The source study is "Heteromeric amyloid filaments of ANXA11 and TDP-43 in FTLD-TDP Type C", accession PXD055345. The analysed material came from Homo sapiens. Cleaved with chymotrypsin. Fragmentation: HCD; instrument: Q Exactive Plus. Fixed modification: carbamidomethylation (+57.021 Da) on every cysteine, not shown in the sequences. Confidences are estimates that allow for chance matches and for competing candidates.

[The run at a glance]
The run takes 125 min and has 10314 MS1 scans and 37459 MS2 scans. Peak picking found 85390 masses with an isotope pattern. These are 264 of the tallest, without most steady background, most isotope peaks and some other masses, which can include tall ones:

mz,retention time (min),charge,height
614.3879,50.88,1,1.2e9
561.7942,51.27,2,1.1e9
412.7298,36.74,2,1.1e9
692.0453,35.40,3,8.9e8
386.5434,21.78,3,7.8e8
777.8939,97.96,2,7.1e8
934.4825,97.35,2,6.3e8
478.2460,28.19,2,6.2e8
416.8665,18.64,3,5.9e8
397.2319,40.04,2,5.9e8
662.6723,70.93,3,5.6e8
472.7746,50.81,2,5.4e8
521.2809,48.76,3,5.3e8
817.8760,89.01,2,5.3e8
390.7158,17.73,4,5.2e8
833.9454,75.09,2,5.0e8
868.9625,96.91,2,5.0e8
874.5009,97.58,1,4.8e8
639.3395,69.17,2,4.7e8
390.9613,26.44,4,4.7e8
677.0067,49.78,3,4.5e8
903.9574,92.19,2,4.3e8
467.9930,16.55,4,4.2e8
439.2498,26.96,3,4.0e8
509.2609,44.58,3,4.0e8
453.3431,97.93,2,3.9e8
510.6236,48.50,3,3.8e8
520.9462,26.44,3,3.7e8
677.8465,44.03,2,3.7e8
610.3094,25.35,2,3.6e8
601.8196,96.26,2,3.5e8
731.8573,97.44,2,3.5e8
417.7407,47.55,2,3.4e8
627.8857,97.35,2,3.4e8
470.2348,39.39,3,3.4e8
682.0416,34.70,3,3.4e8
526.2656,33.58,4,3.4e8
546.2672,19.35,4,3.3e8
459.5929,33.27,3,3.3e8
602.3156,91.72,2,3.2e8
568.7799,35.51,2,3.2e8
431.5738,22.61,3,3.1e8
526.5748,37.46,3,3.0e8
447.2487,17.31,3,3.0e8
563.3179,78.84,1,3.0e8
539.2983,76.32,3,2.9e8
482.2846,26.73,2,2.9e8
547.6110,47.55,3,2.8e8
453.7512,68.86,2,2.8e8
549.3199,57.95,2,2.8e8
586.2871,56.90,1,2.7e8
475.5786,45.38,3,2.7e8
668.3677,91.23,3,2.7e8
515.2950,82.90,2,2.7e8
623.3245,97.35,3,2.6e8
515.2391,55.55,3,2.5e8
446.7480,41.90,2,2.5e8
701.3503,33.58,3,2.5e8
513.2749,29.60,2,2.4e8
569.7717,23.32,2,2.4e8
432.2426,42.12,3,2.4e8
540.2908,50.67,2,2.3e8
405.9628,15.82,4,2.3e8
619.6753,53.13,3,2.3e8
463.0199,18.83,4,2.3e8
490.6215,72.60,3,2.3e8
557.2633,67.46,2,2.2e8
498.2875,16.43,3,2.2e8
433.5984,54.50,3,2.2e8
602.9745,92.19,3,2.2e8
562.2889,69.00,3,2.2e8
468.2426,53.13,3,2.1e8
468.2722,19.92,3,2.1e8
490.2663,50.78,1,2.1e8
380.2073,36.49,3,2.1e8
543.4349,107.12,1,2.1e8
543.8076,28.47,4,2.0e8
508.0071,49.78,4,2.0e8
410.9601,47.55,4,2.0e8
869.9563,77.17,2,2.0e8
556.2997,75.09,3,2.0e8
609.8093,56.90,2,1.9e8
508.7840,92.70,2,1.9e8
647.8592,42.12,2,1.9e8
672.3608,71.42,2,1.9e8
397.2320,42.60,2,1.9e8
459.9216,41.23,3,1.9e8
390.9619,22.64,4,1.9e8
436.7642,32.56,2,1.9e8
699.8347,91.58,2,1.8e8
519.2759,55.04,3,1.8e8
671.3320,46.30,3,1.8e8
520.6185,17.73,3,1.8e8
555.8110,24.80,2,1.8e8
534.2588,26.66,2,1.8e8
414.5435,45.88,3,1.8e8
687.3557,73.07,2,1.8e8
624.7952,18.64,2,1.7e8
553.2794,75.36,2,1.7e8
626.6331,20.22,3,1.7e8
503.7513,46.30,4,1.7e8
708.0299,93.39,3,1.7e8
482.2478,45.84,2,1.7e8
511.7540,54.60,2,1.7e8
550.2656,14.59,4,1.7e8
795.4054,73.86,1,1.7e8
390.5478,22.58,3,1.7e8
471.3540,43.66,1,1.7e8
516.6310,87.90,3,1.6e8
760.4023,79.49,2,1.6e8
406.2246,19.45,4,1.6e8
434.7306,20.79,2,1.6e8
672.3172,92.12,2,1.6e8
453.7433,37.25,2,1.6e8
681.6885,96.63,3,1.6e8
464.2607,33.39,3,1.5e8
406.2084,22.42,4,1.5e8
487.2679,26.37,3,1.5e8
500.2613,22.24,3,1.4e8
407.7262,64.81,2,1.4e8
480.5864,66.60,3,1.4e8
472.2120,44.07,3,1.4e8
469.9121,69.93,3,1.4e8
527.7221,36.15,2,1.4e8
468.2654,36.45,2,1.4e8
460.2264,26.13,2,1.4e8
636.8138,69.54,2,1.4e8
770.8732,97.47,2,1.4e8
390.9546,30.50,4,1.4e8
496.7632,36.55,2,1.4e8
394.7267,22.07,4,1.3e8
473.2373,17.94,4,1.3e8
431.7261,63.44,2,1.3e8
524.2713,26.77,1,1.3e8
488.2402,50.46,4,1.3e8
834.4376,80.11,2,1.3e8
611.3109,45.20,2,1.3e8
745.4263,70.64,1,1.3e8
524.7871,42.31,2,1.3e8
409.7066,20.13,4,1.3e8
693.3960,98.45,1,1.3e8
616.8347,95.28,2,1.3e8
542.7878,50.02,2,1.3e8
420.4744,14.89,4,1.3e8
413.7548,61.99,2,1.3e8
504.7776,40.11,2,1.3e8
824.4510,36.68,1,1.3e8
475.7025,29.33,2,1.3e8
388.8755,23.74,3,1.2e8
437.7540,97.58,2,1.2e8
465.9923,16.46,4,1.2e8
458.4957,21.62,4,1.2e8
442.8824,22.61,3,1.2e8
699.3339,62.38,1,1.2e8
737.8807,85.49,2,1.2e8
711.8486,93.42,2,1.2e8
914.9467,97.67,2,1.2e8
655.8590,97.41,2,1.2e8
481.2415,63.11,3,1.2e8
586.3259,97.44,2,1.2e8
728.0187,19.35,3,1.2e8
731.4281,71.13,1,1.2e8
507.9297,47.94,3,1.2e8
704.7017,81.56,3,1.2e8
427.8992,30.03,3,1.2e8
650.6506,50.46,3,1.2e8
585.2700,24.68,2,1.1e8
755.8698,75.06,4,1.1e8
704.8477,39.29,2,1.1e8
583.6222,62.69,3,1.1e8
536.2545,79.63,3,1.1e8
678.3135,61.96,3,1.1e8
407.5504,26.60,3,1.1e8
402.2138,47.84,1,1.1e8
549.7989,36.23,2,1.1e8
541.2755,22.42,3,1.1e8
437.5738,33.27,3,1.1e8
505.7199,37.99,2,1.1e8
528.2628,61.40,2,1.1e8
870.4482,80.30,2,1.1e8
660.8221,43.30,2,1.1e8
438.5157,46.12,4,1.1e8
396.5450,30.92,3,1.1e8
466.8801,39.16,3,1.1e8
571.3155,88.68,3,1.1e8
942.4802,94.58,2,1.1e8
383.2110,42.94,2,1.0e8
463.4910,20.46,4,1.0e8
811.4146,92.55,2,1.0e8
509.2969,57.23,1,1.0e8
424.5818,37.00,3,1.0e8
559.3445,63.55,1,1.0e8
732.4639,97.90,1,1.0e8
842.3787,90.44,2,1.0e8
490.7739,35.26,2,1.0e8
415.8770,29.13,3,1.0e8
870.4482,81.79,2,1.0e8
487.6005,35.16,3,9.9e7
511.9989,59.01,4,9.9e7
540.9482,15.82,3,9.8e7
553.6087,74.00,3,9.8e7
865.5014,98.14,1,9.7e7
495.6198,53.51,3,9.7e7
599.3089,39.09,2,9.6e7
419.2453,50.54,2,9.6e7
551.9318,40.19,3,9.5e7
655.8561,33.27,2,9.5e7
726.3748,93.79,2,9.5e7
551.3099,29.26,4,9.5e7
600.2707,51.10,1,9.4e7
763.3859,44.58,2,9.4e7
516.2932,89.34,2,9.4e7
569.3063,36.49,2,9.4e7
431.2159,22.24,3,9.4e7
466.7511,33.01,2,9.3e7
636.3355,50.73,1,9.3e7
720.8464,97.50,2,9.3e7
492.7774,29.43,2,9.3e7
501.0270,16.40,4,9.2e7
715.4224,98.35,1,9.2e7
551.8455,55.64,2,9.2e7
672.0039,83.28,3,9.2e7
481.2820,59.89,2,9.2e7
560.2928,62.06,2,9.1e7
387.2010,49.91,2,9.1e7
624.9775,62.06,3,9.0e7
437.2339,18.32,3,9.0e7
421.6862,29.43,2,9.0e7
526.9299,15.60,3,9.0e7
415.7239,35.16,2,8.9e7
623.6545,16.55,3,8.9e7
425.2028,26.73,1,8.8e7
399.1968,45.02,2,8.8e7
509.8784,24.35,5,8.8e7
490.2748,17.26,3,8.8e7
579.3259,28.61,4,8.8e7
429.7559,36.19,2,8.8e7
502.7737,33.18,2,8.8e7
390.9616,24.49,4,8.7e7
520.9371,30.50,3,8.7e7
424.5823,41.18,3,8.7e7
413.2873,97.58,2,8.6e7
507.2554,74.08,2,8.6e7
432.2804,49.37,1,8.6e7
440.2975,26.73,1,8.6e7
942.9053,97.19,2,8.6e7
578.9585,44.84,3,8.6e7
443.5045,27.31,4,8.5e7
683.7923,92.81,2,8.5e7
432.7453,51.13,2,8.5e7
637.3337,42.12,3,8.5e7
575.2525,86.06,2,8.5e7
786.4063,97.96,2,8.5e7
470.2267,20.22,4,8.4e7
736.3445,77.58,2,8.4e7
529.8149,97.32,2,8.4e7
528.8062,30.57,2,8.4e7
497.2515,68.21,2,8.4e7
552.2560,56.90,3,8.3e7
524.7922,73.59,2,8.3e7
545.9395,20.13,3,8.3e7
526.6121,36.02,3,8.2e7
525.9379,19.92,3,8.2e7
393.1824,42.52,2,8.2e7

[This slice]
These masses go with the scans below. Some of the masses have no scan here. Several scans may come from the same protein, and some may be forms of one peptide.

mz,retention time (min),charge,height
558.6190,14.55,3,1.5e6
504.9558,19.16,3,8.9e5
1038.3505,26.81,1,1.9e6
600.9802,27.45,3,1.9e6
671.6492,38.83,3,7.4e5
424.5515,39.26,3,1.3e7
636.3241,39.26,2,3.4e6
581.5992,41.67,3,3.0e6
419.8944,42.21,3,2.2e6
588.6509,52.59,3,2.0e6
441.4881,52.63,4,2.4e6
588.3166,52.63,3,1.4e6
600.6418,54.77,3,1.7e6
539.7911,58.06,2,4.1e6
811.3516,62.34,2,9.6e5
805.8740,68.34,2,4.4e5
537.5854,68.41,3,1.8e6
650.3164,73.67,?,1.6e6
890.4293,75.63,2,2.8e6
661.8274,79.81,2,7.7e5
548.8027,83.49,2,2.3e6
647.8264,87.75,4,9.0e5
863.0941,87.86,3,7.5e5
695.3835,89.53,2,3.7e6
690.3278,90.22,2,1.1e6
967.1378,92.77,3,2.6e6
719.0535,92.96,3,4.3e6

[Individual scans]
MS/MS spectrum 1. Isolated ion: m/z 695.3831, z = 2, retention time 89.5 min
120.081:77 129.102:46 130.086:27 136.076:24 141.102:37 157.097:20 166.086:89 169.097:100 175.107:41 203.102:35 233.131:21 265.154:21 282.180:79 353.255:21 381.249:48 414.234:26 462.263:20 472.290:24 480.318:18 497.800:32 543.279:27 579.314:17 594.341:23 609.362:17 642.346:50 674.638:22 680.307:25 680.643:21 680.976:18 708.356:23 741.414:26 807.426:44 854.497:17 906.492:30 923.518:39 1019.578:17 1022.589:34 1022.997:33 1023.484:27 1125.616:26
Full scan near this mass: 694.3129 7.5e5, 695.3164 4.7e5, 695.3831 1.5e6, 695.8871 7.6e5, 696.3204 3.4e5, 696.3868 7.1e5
Fragment ions: y1 (166.086); y2 (265.154); y5 (579.314); y6 (708.356); y7 (807.426); y8 (906.492); y9 (1019.578); y11(2+) (594.341); b2 (203.102); b11 (1125.616); a2 (175.107); int. PAL (282.180); int. PALV (381.249); int. KDAV (414.234); int. PALVV (480.318); int. PALVVE (609.362); Imm-F (120.081)
Proposed peptides:
1) TTPALVVEKDAVF (firm)
Source protein: Cytoplasmic dynein 1 light intermediate chain 2 (DYNC1LI2, O43237)

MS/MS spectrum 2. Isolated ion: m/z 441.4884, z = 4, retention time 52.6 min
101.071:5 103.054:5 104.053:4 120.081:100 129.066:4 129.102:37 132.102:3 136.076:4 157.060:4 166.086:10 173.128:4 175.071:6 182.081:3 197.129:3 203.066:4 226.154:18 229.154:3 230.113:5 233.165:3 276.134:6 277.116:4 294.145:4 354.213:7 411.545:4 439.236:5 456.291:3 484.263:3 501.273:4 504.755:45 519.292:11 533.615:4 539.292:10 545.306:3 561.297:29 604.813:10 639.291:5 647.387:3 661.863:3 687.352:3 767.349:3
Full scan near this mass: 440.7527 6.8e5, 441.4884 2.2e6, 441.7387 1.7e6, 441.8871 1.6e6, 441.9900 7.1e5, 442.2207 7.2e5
Fragment ions: y1 (166.086); y2 (294.145); y4 (519.292); y5 (647.387); y13(3+) (539.292); y2-H2O (276.134); y2-NH3 (277.116); y11-NH3(2+) (687.352); int. PKQ (354.213); Imm-Q (101.071); Imm-M (104.053); Imm-F (120.081)
Proposed peptides:
1) FPKQMQENLKPKQF (good)
Source protein: Protein-tyrosine kinase 2-beta (PTK2B, Q14289)

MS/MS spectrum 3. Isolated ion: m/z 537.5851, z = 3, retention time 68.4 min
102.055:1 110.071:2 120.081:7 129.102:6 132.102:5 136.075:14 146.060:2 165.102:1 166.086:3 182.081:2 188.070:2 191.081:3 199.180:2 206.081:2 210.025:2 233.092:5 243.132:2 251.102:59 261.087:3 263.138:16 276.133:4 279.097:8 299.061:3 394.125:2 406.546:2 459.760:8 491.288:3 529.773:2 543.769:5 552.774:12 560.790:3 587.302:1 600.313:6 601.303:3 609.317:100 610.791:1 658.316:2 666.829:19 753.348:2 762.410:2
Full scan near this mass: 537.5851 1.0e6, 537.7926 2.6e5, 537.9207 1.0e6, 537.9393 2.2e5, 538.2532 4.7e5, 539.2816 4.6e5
Fragment ions: y1 (132.102); y6 (762.410); y7(2+) (459.760); y9(2+) (560.790); y10(2+) (609.317); y10(3+) (406.546); y11(2+) (666.829); b2 (279.097); b3 (394.125); y2-H2O (243.132); y10-H2O(2+) (600.313); y11-NH3(2+) (658.316); b2-H2O (261.087); a2 (251.102); Imm-E (102.055); Imm-F (120.081); Imm-Y (136.075)
Proposed peptides:
1) DYDPSDRPRFTEL (firm)
Source protein: Protein-tyrosine kinase 2-beta (PTK2B, Q14289)

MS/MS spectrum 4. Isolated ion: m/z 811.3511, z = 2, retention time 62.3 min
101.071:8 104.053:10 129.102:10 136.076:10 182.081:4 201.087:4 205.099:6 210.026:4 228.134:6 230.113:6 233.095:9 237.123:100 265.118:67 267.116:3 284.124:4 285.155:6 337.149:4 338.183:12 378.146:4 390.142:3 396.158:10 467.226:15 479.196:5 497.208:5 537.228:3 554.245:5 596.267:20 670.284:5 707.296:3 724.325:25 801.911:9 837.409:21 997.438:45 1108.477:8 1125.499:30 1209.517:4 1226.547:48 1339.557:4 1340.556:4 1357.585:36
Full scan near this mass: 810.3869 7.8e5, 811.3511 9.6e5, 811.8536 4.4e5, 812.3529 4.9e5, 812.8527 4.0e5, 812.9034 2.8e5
Fragment ions: y1 (182.081); y2 (338.183); y3 (467.226); y4 (596.267); y5 (724.325); y6 (837.409); y7 (997.438); y8 (1125.499); y9 (1226.547); y10 (1357.585); b2 (265.118); b3 (396.158); b4 (497.208); y5-NH3 (707.296); y8-NH3 (1108.477); y8-H2O(2+) (554.245); y9-NH3 (1209.517); y10-NH3 (1340.556); b3-H2O (378.146); b4-H2O (479.196); a2 (237.123); int. MT-CO (205.099); int. TQ (230.113); int. MT (233.095); int. TQC (390.142); Imm-Q (101.071); Imm-M (104.053); Imm-Y (136.076)
Proposed peptides:
1) TYMTQCLQEERY (firm)
Source protein: Transmembrane and coiled-coil domains protein 2 (TMCC2, O75069)

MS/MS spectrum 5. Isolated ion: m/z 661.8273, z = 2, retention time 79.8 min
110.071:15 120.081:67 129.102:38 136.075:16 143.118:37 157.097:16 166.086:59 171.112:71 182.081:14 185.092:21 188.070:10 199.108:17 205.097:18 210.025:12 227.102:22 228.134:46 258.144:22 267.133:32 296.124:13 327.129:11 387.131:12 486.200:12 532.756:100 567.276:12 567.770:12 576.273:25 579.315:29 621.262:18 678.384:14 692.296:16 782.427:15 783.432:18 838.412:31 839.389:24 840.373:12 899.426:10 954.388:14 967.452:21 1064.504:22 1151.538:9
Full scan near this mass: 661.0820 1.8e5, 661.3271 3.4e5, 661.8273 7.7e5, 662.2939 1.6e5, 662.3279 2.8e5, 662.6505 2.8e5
Fragment ions: y1 (166.086); y5 (579.315); y6 (678.384); y7 (838.412); y8 (967.452); y9 (1064.504); y9(2+) (532.756); y10 (1151.538); y10(2+) (576.273); b2 (171.112); b3 (258.144); a2 (143.118); int. SP-CO (157.097); int. SP (185.092); int. PE-CO (199.108); int. PE (227.102); int. PEC (387.131); int. PECV (486.200); Imm-F (120.081)
Proposed peptides:
1) VASPECVKLGDF as its M+1 isotope (firm)
Source protein: Protein-tyrosine kinase 2-beta (PTK2B, Q14289)

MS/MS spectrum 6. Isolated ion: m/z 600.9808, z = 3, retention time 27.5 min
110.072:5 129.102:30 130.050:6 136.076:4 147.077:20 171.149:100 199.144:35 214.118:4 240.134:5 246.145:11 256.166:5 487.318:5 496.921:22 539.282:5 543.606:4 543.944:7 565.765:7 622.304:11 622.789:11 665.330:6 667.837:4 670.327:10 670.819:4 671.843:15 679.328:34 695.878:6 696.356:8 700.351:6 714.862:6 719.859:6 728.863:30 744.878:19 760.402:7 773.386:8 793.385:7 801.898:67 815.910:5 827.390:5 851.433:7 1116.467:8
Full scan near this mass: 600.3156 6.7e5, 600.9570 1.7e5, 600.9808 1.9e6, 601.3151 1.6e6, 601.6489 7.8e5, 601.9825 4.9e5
Fragment ions: y1 (147.077); y2 (246.145); y12(2+) (667.837); y13(2+) (696.356); y14(2+) (744.878); y15(2+) (773.386); y16(2+) (801.898); y17(2+) (851.433); b2 (199.144); b3 (256.166); y1-NH3 (130.050); y16-NH3(2+) (793.385); a2 (171.149); int. VGG (214.118)
Proposed peptides:
1) VVGGPGSGKGTQCEKIVQ (firm)
Source protein: Adenylate kinase isoenzyme 1 (AK1, P00568)

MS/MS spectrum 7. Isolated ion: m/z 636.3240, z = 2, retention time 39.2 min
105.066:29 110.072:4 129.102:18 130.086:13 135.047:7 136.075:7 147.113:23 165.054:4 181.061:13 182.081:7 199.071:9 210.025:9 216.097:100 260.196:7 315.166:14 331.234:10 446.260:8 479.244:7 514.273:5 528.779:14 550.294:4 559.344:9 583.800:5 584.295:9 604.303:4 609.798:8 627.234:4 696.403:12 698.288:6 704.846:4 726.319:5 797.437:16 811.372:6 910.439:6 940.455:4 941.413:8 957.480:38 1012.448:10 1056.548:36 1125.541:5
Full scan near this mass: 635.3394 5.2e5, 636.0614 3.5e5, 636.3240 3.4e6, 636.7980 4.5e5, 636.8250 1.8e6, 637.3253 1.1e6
Fragment ions: y1 (147.113); y2 (260.196); y3 (331.234); y4 (446.260); y5 (559.344); y6 (696.403); y8 (957.480); y8(2+) (479.244); y9 (1056.548); y9(2+) (528.779); b2 (216.097); b3 (315.166); b8 (941.413); b9 (1012.448); b10 (1125.541); y1-H2O (129.102); y1-NH3 (130.086); y8-NH3 (940.455); y10-H2O(2+) (583.800); y10-NH3(2+) (584.295); b2-NH3 (199.071); Imm-H (110.072)
Proposed peptides:
1) SQVCTHLDALK (firm)
Source protein: Adenylate kinase isoenzyme 1 (AK1, P00568)

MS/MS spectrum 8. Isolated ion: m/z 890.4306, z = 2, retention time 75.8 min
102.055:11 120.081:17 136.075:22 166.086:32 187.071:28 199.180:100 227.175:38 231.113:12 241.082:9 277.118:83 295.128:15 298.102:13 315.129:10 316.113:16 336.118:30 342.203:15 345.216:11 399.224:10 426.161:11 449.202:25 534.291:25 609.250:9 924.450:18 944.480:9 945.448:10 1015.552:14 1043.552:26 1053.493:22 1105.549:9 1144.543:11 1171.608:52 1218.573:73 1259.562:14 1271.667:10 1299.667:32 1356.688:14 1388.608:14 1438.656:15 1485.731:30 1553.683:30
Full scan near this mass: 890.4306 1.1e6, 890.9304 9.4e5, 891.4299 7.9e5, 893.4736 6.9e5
Fragment ions: y1 (166.086); y2 (295.128); y5 (609.250); y10 (1218.573); y12 (1438.656); y13 (1553.683); b2 (227.175); b3 (342.203); b4 (399.224); b8 (944.480); b9 (1043.552); b10 (1171.608); b11 (1299.667); b12 (1356.688); b13 (1485.731); y2-H2O (277.118); a2 (199.180); a9 (1015.552); a11 (1271.667); int. GE (187.071); int. GEE-H2O (298.102); int. QGE (315.129); int. GEE (316.113); int. DGY (336.118); int. IDGY (449.202); Imm-E (102.055); Imm-F (120.081); Imm-Y (136.075)
Proposed peptides:
1) LIDGYPREVQQGEEF (firm)
Source protein: Adenylate kinase isoenzyme 1 (AK1, P00568)

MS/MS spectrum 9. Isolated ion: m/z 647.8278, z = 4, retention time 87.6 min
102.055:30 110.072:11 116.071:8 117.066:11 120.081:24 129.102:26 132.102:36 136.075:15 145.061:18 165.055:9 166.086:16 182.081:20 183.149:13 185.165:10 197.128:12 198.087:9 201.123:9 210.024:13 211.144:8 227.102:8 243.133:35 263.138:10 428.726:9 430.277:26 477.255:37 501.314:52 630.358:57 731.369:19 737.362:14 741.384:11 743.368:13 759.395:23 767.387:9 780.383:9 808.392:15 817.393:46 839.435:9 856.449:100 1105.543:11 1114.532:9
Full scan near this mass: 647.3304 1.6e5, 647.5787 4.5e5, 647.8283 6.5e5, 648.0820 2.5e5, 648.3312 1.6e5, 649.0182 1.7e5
Fragment ions: y1 (132.102); y4 (430.277); y5 (501.314); y6 (630.358); y7 (759.395); y8 (856.449); y8(2+) (428.726); y9(2+) (477.255); b2 (145.061); b14(2+) (731.369); b16(2+) (817.393); b22(2+) (1114.532); y7-H2O (741.384); b3-H2O (198.087); b16-H2O(2+) (808.392); a2 (117.066); int. PL-CO (183.149); int. PL (211.144); int. PE (227.102); int. LE (243.133); Imm-E (102.055); Imm-H (110.072)
Proposed peptides:
1) GSADNIAHLKDPLEDGPPEEAARAL as its M+2 isotope (good)
Source protein: Transmembrane and coiled-coil domains protein 2 (TMCC2, O75069)

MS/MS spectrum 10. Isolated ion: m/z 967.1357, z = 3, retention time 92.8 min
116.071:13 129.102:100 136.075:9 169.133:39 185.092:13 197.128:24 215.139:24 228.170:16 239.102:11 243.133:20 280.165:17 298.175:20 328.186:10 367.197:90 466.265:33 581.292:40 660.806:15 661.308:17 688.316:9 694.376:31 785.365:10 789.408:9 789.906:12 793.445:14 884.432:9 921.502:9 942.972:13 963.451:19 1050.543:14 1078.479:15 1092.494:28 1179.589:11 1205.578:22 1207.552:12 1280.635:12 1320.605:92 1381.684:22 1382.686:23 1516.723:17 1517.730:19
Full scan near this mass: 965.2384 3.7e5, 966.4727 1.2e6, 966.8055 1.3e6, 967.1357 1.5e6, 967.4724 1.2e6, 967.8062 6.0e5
Fragment ions: y2 (239.102); y3 (367.197); y4 (466.265); y5 (581.292); y6 (694.376); y7 (793.445); y8 (921.502); y9 (1050.543); y10 (1179.589); y11 (1280.635); y12 (1381.684); y14(2+) (789.408); b2 (243.133); b8 (963.451); b9 (1092.494); b10 (1205.578); b11 (1320.605); b11(2+) (660.806); b13 (1516.723); a2 (215.139); int. PV-CO (169.133); int. PV (197.128); int. VK (228.170); int. PVT-H2O (280.165); int. PVT (298.175); int. VLD (328.186); Imm-Y (136.075); b11(2+) M+1 (661.308); y14(2+) M+1 (789.906); y12 M+1 (1382.686); b13 M+1 (1517.730)
Proposed peptides:
1) LEDTYRNAELDPVTTEEQVLDVKGY as its M+2 isotope (good)

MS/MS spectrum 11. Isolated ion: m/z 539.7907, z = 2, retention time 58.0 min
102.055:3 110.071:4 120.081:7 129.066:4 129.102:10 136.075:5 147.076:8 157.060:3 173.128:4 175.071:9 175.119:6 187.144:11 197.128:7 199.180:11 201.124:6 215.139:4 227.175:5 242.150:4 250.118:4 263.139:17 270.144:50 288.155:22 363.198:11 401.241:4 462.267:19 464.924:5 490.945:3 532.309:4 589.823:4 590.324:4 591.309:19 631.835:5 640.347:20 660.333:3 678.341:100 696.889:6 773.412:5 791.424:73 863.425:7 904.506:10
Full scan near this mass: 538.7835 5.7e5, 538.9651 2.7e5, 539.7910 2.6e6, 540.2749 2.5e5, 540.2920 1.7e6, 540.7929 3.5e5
Fragment ions: y1 (175.119); y3 (363.198); y4 (462.267); y5 (591.309); y6 (678.341); y7 (791.424); y8 (904.506); b2 (175.071); b3 (288.155); b4 (401.241); y6-H2O (660.333); y7-H2O (773.412); b2-H2O (157.060); b3-H2O (270.144); a2 (147.076); int. SI-CO (173.128); int. IL-CO (199.180); int. SI (201.124); int. IL (227.175); Imm-E (102.055)
Proposed peptides:
1) SSILSEVSTR (firm)
Source protein: Cytoplasmic dynein 1 light intermediate chain 2 (DYNC1LI2, O43237)

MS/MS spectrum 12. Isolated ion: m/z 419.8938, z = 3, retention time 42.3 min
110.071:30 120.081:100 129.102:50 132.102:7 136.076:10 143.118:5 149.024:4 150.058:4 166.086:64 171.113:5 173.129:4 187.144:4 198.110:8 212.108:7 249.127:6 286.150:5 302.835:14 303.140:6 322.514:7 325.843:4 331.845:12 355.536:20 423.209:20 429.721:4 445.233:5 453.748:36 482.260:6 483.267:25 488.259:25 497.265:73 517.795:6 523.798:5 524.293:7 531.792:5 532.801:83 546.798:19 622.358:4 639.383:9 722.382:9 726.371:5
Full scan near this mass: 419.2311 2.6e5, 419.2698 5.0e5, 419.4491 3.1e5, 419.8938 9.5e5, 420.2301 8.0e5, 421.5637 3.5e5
Fragment ions: y1 (166.086); y6 (722.382); b2 (286.150); b3 (423.209); b3(2+) (212.108); b7(2+) (453.748); b8(2+) (497.265); b9(2+) (546.798); b7-NH3(2+) (445.233); b8-H2O(2+) (488.259); Imm-H (110.071); Imm-F (120.081)
Proposed peptides:
1) REHLVRDSVF (firm)
Source protein: Proline-rich transmembrane protein 3 (PRRT3, Q5FWE3)

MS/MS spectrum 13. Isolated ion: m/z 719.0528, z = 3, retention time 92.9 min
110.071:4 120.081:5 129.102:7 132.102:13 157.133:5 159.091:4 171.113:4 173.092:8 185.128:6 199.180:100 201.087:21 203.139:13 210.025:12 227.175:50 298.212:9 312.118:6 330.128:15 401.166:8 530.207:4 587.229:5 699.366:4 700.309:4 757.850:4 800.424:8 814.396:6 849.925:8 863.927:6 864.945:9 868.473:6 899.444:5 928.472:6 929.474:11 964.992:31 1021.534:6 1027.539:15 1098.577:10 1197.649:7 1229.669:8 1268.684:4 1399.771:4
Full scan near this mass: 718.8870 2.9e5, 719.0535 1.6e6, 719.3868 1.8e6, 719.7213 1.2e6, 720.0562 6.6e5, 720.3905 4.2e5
Fragment ions: y1 (132.102); y2 (203.139); y12 (1229.669); y14 (1399.771); y16(2+) (800.424); y17(2+) (864.945); y18(2+) (929.474); y19(2+) (964.992); y20(2+) (1021.534); b2 (227.175); b3 (298.212); y2-H2O (185.128); a2 (199.180); int. GI (171.113); int. AE-CO (173.092); int. AE (201.087); int. AEE-H2O (312.118); int. AEE (330.128); int. AEEA (401.166)
Proposed peptides:
1) LLAEEAEGIGDKVDKGDLVAL (good)
Source protein: Transmembrane and coiled-coil domains protein 2 (TMCC2, O75069)

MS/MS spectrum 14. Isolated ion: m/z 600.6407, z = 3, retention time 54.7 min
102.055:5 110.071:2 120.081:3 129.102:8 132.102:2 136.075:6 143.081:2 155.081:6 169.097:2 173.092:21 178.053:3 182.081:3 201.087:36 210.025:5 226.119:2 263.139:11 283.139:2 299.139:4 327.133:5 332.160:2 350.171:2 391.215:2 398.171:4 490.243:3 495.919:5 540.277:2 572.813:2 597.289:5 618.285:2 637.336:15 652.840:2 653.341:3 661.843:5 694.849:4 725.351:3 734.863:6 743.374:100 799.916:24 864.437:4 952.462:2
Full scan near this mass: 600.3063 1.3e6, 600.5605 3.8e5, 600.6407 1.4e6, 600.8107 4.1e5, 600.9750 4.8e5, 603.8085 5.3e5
Fragment ions: y1 (182.081); y6 (618.285); y10(2+) (572.813); y11(2+) (637.336); y12(2+) (694.849); y13(2+) (743.374); y13(3+) (495.919); y14(2+) (799.916); y15(2+) (864.437); b2 (201.087); y13-NH3(2+) (734.863); a2 (173.092); int. PG (155.081); int. PQ (226.119); int. GPQ (283.139); Imm-E (102.055); Imm-Y (136.075)
Proposed peptides:
1) AEIPDETLRRPGGPQY as its M+1 isotope (firm)
Source protein: Protein-tyrosine kinase 2-beta (PTK2B, Q14289)

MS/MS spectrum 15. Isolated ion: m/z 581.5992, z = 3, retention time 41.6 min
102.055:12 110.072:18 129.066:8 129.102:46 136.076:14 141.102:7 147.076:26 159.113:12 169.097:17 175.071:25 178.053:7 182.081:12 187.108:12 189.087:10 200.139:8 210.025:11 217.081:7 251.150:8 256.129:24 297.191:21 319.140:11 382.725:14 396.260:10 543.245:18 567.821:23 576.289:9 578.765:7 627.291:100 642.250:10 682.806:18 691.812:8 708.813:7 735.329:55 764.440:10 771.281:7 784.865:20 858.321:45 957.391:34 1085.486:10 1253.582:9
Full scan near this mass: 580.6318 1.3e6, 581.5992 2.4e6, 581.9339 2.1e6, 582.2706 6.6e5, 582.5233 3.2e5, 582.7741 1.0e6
Fragment ions: y4 (642.250); y6 (858.321); y7 (957.391); y8 (1085.486); y8(2+) (543.245); y9(2+) (578.765); y10 (1253.582); y10(2+) (627.291); y11(2+) (691.812); y12(2+) (735.329); y13(2+) (784.865); b2 (175.071); y11-H2O(2+) (682.806); b3-H2O (256.129); a2 (147.076); int. PA-CO (141.102); int. SV-CO (159.113); int. PA (169.097); int. SV (187.108); int. SE-CO (189.087); int. AK (200.139); int. SE (217.081); int. PAK (297.191); int. PAKV (396.260); Imm-E (102.055)
Proposed peptides:
1) SSVSEPAKVSECCRF (firm)
Source protein: Phospholipase A-2-activating protein (PLAA, Q9Y263)

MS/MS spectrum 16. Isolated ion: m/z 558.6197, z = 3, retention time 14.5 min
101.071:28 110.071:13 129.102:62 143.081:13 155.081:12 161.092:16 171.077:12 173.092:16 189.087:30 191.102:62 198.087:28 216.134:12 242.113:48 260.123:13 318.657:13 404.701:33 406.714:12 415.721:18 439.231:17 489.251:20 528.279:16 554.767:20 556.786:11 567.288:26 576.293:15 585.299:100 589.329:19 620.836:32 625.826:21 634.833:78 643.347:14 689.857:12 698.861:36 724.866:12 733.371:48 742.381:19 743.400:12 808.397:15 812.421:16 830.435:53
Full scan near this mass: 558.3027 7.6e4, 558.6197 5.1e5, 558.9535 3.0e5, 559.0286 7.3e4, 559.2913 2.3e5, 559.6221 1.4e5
Fragment ions: y2 (191.102); b2 (216.134); b6 (589.329); b8 (743.400); b9 (830.435); b9(2+) (415.721); b12(2+) (528.279); b13(2+) (556.786); b14(2+) (585.299); b15(2+) (634.833); b16(2+) (698.861); b17(2+) (742.381); y2-H2O (173.092); y3-H2O (260.123); b9-H2O (812.421); b9-H2O(2+) (406.714); b14-H2O(2+) (576.293); b15-H2O(2+) (625.826); b16-H2O(2+) (689.857); b17-H2O(2+) (733.371); int. PG (155.081); int. ST-CO (161.092); int. ST-H2O (171.077); int. ST (189.087); int. GSP (242.113); int. PGAGGV (439.231); Imm-Q (101.071)
Proposed peptides:
1) SKKTGSPGSPGAGGVQSTA (firm)
Source protein: Cytoplasmic dynein 1 light intermediate chain 2 (DYNC1LI2, O43237)

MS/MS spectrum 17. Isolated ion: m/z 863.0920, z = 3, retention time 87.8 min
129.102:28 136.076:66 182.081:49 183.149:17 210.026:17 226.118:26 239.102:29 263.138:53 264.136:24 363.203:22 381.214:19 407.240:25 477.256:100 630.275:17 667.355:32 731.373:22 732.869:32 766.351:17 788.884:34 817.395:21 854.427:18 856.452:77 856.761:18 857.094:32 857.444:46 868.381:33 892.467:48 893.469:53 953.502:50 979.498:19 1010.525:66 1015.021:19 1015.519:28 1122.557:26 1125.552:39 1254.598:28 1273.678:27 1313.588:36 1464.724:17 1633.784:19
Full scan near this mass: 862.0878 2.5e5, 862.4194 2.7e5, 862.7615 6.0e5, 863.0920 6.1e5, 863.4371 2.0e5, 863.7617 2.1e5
Fragment ions: y8 (856.452); y9 (953.502); y9(2+) (477.256); y10 (1010.525); y11 (1125.552); y12 (1254.598); y14 (1464.724); y14(2+) (732.869); y16(2+) (854.427); y18(2+) (979.498); y19(2+) (1015.021); b8 (766.351); b11 (1122.557); b14(2+) (731.373); b15(2+) (788.884); b16 (1633.784); b16(2+) (817.395); prec-H2O(3+) (856.761); prec-NH3(3+) (857.094); y19(2+) M+1 (1015.519)
Proposed peptides:
1) GSADNIAHLKDPLEDGPPEEAARAL as its M+1 isotope (good)
Source protein: Transmembrane and coiled-coil domains protein 2 (TMCC2, O75069)

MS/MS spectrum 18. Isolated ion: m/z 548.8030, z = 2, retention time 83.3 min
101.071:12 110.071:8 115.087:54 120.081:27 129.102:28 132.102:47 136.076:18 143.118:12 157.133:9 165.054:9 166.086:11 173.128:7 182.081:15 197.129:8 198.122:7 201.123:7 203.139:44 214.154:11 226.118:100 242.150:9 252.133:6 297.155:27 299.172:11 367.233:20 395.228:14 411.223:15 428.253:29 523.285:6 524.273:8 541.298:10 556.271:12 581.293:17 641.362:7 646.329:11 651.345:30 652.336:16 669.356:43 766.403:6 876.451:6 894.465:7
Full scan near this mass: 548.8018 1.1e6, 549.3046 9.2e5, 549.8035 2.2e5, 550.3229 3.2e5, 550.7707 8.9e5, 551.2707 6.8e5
Fragment ions: y1 (132.102); y2 (203.139); y4 (428.253); b2 (242.150); b3 (299.172); b5 (541.298); b7 (669.356); b8 (766.403); b9 (894.465); y4-NH3 (411.223); b4-NH3 (395.228); b5-H2O (523.285); b5-NH3 (524.273); b6-NH3 (581.293); b7-H2O (651.345); b7-NH3 (652.336); b9-H2O (876.451); a1 (101.071); a2 (214.154); a7 (641.362); int. PQ-CO (198.122); int. PQ (226.118); int. APQ (297.155)
Proposed peptides:
1) QLGIEGAPQAL (firm)
Source protein: Protein-tyrosine kinase 2-beta (PTK2B, Q14289)

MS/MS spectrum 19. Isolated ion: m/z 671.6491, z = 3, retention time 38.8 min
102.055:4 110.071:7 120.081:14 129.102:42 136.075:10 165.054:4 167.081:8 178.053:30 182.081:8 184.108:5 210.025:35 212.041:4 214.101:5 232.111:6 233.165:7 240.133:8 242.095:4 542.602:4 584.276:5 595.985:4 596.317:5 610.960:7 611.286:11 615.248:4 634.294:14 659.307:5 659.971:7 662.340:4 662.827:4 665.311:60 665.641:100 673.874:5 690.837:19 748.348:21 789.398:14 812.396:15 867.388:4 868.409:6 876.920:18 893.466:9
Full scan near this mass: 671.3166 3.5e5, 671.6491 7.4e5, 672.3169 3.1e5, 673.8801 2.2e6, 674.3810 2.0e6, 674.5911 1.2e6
Fragment ions: y1 (182.081); y10(2+) (634.294); y11(2+) (690.837); y12(2+) (748.348); y13(2+) (812.396); y14(2+) (876.920); y5-NH3 (662.340); y14-NH3(2+) (868.409); b2-H2O (242.095); b5-NH3 (615.248); a2 (232.111); prec-H2O(3+) (665.311); prec-NH3(3+) (665.641); Imm-E (102.055); Imm-Y (136.075)
Proposed peptides:
1) QMEKDIAMEQERNARY as its M+1 isotope (good)
Source protein: Protein-tyrosine kinase 2-beta (PTK2B, Q14289)

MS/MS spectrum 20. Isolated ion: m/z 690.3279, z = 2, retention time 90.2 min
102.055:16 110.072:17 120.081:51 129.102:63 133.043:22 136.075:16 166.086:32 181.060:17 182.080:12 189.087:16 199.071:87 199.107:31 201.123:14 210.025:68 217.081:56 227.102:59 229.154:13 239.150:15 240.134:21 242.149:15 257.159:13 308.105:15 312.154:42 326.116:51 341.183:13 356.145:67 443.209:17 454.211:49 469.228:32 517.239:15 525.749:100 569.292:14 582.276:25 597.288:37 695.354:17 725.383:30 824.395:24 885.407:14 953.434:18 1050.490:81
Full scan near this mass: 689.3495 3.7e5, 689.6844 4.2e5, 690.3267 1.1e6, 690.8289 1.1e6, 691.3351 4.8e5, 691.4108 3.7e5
Fragment ions: y1 (166.086); y2 (326.116); y3 (454.211); y5 (695.354); y6 (824.395); y7 (953.434); y8 (1050.490); y8(2+) (525.749); b2 (217.081); y2-H2O (308.105); y8-NH3(2+) (517.239); b2-H2O (199.071); b3-H2O (312.154); a1 (102.055); a2 (189.087); int. PE-CO (199.107); int. SL (201.123); int. PE (227.102); int. LQ (242.149); int. QK (257.159); int. PEE (356.145); int. LPEE (469.228); int. PEELQ (597.288); int. PEELQK (725.383); Imm-F (120.081); Imm-C(cam) (133.043)
Proposed peptides:
1) ESLPEELQKCF (firm)
Source protein: Hsp90 co-chaperone Cdc37 (CDC37, Q16543)

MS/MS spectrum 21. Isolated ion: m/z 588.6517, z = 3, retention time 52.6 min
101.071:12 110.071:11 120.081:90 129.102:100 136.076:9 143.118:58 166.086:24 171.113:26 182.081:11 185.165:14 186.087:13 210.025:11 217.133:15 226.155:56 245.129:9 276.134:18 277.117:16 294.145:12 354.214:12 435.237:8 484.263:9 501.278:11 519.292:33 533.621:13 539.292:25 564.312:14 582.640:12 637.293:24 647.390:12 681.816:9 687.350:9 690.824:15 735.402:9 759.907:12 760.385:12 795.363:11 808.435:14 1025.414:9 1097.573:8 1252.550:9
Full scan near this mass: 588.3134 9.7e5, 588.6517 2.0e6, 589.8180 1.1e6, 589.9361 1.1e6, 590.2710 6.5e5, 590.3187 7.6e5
Fragment ions: y1 (166.086); y2 (294.145); y4 (519.292); y5 (647.390); y12(2+) (759.907); y13(2+) (808.435); y13(3+) (539.292); b2 (245.129); b4 (501.278); b6 (760.385); b12(2+) (735.402); y2-H2O (276.134); y2-NH3 (277.117); y11-NH3(2+) (687.350); a2 (217.133); prec-NH3(3+) (582.640); int. PKQ (354.214); Imm-Q (101.071); Imm-F (120.081)
Proposed peptides:
1) FPKQMQENLKPKQF as its M+1 isotope (firm)
Source protein: Protein-tyrosine kinase 2-beta (PTK2B, Q14289)

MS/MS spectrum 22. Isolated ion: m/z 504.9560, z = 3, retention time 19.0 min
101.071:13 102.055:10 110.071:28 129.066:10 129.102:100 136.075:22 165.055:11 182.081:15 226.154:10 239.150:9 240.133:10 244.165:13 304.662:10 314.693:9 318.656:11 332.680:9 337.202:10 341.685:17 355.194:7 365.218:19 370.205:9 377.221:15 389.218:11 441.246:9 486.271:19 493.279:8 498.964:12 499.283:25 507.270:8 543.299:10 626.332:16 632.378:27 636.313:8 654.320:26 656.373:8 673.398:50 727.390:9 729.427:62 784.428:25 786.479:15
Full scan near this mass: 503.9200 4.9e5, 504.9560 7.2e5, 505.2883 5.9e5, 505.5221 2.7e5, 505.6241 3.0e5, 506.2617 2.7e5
Fragment ions: y2 (244.165); y5 (632.378); y6 (729.427); y6(2+) (365.218); b5 (656.373); b6 (784.428); b7(2+) (441.246); y1-H2O (129.102); y2-H2O (226.154); a1 (102.055); prec-NH3(3+) (499.283); int. PYK (389.218); int. PPYK (486.271); Imm-Q (101.071); Imm-Y (136.075)
Proposed peptides:
1) ERKEIQPPYKPK (good)

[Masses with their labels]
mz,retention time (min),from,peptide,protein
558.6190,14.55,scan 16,SKKTGSPGSPGAGGVQSTA,DYNC1LI2
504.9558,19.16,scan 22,ERKEIQPPYKPK,-
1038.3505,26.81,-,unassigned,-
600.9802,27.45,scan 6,VVGGPGSGKGTQCEKIVQ,AK1
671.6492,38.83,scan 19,QMEKDIAMEQERNARY as its M+1 isotope,PTK2B
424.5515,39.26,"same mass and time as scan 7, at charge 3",SQVCTHLDALK,AK1
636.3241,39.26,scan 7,SQVCTHLDALK,AK1
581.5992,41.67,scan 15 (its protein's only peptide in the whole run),SSVSEPAKVSECCRF,PLAA (rests on one peptide)
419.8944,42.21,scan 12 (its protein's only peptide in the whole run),REHLVRDSVF,PRRT3 (rests on one peptide)
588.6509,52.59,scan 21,FPKQMQENLKPKQF as its M+1 isotope,PTK2B
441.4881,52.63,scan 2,FPKQMQENLKPKQF,PTK2B
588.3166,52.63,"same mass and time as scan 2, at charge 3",FPKQMQENLKPKQF,PTK2B
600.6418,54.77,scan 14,AEIPDETLRRPGGPQY as its M+1 isotope,PTK2B
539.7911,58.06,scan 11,SSILSEVSTR,DYNC1LI2
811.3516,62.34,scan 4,TYMTQCLQEERY,TMCC2
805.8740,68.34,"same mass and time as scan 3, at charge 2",DYDPSDRPRFTEL,PTK2B
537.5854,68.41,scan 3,DYDPSDRPRFTEL,PTK2B
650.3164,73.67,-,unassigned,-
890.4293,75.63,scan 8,LIDGYPREVQQGEEF,AK1
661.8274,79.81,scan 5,VASPECVKLGDF as its M+1 isotope,PTK2B
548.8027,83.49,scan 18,QLGIEGAPQAL,PTK2B
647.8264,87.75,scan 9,GSADNIAHLKDPLEDGPPEEAARAL as its M+2 isotope,TMCC2
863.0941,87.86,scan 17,GSADNIAHLKDPLEDGPPEEAARAL as its M+1 isotope,TMCC2
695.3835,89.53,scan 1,TTPALVVEKDAVF,DYNC1LI2
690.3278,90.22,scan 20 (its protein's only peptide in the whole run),ESLPEELQKCF,CDC37 (rests on one peptide)
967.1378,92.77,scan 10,LEDTYRNAELDPVTTEEQVLDVKGY as its M+2 isotope,-
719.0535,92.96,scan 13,LLAEEAEGIGDKVDKGDLVAL,TMCC2

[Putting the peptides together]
- Scans 1, 11 and 16: 3 peptides of Cytoplasmic dynein 1 light intermediate chain 2 (DYNC1LI2, O43237). These scans cover residues 37-46, 297-309 and 438-456 of its 492 residues.
- Scans 2, 3, 5, 14, 18, 19 and 21: 6 peptides of Protein-tyrosine kinase 2-beta (PTK2B, Q14289). These scans cover residues 214-227, 321-331, 403-418, 557-568, 663-675 and 684-699 of its 1009 residues.
- Scans 4, 9, 13 and 17: 3 peptides of Transmembrane and coiled-coil domains protein 2 (TMCC2, O75069). These scans cover residues 238-258, 437-461 and 549-560 of its 709 residues.
- Scans 6, 7 and 8: 3 peptides of Adenylate kinase isoenzyme 1 (AK1, P00568). These scans cover residues 13-30, 91-105 and 184-194 of its 194 residues.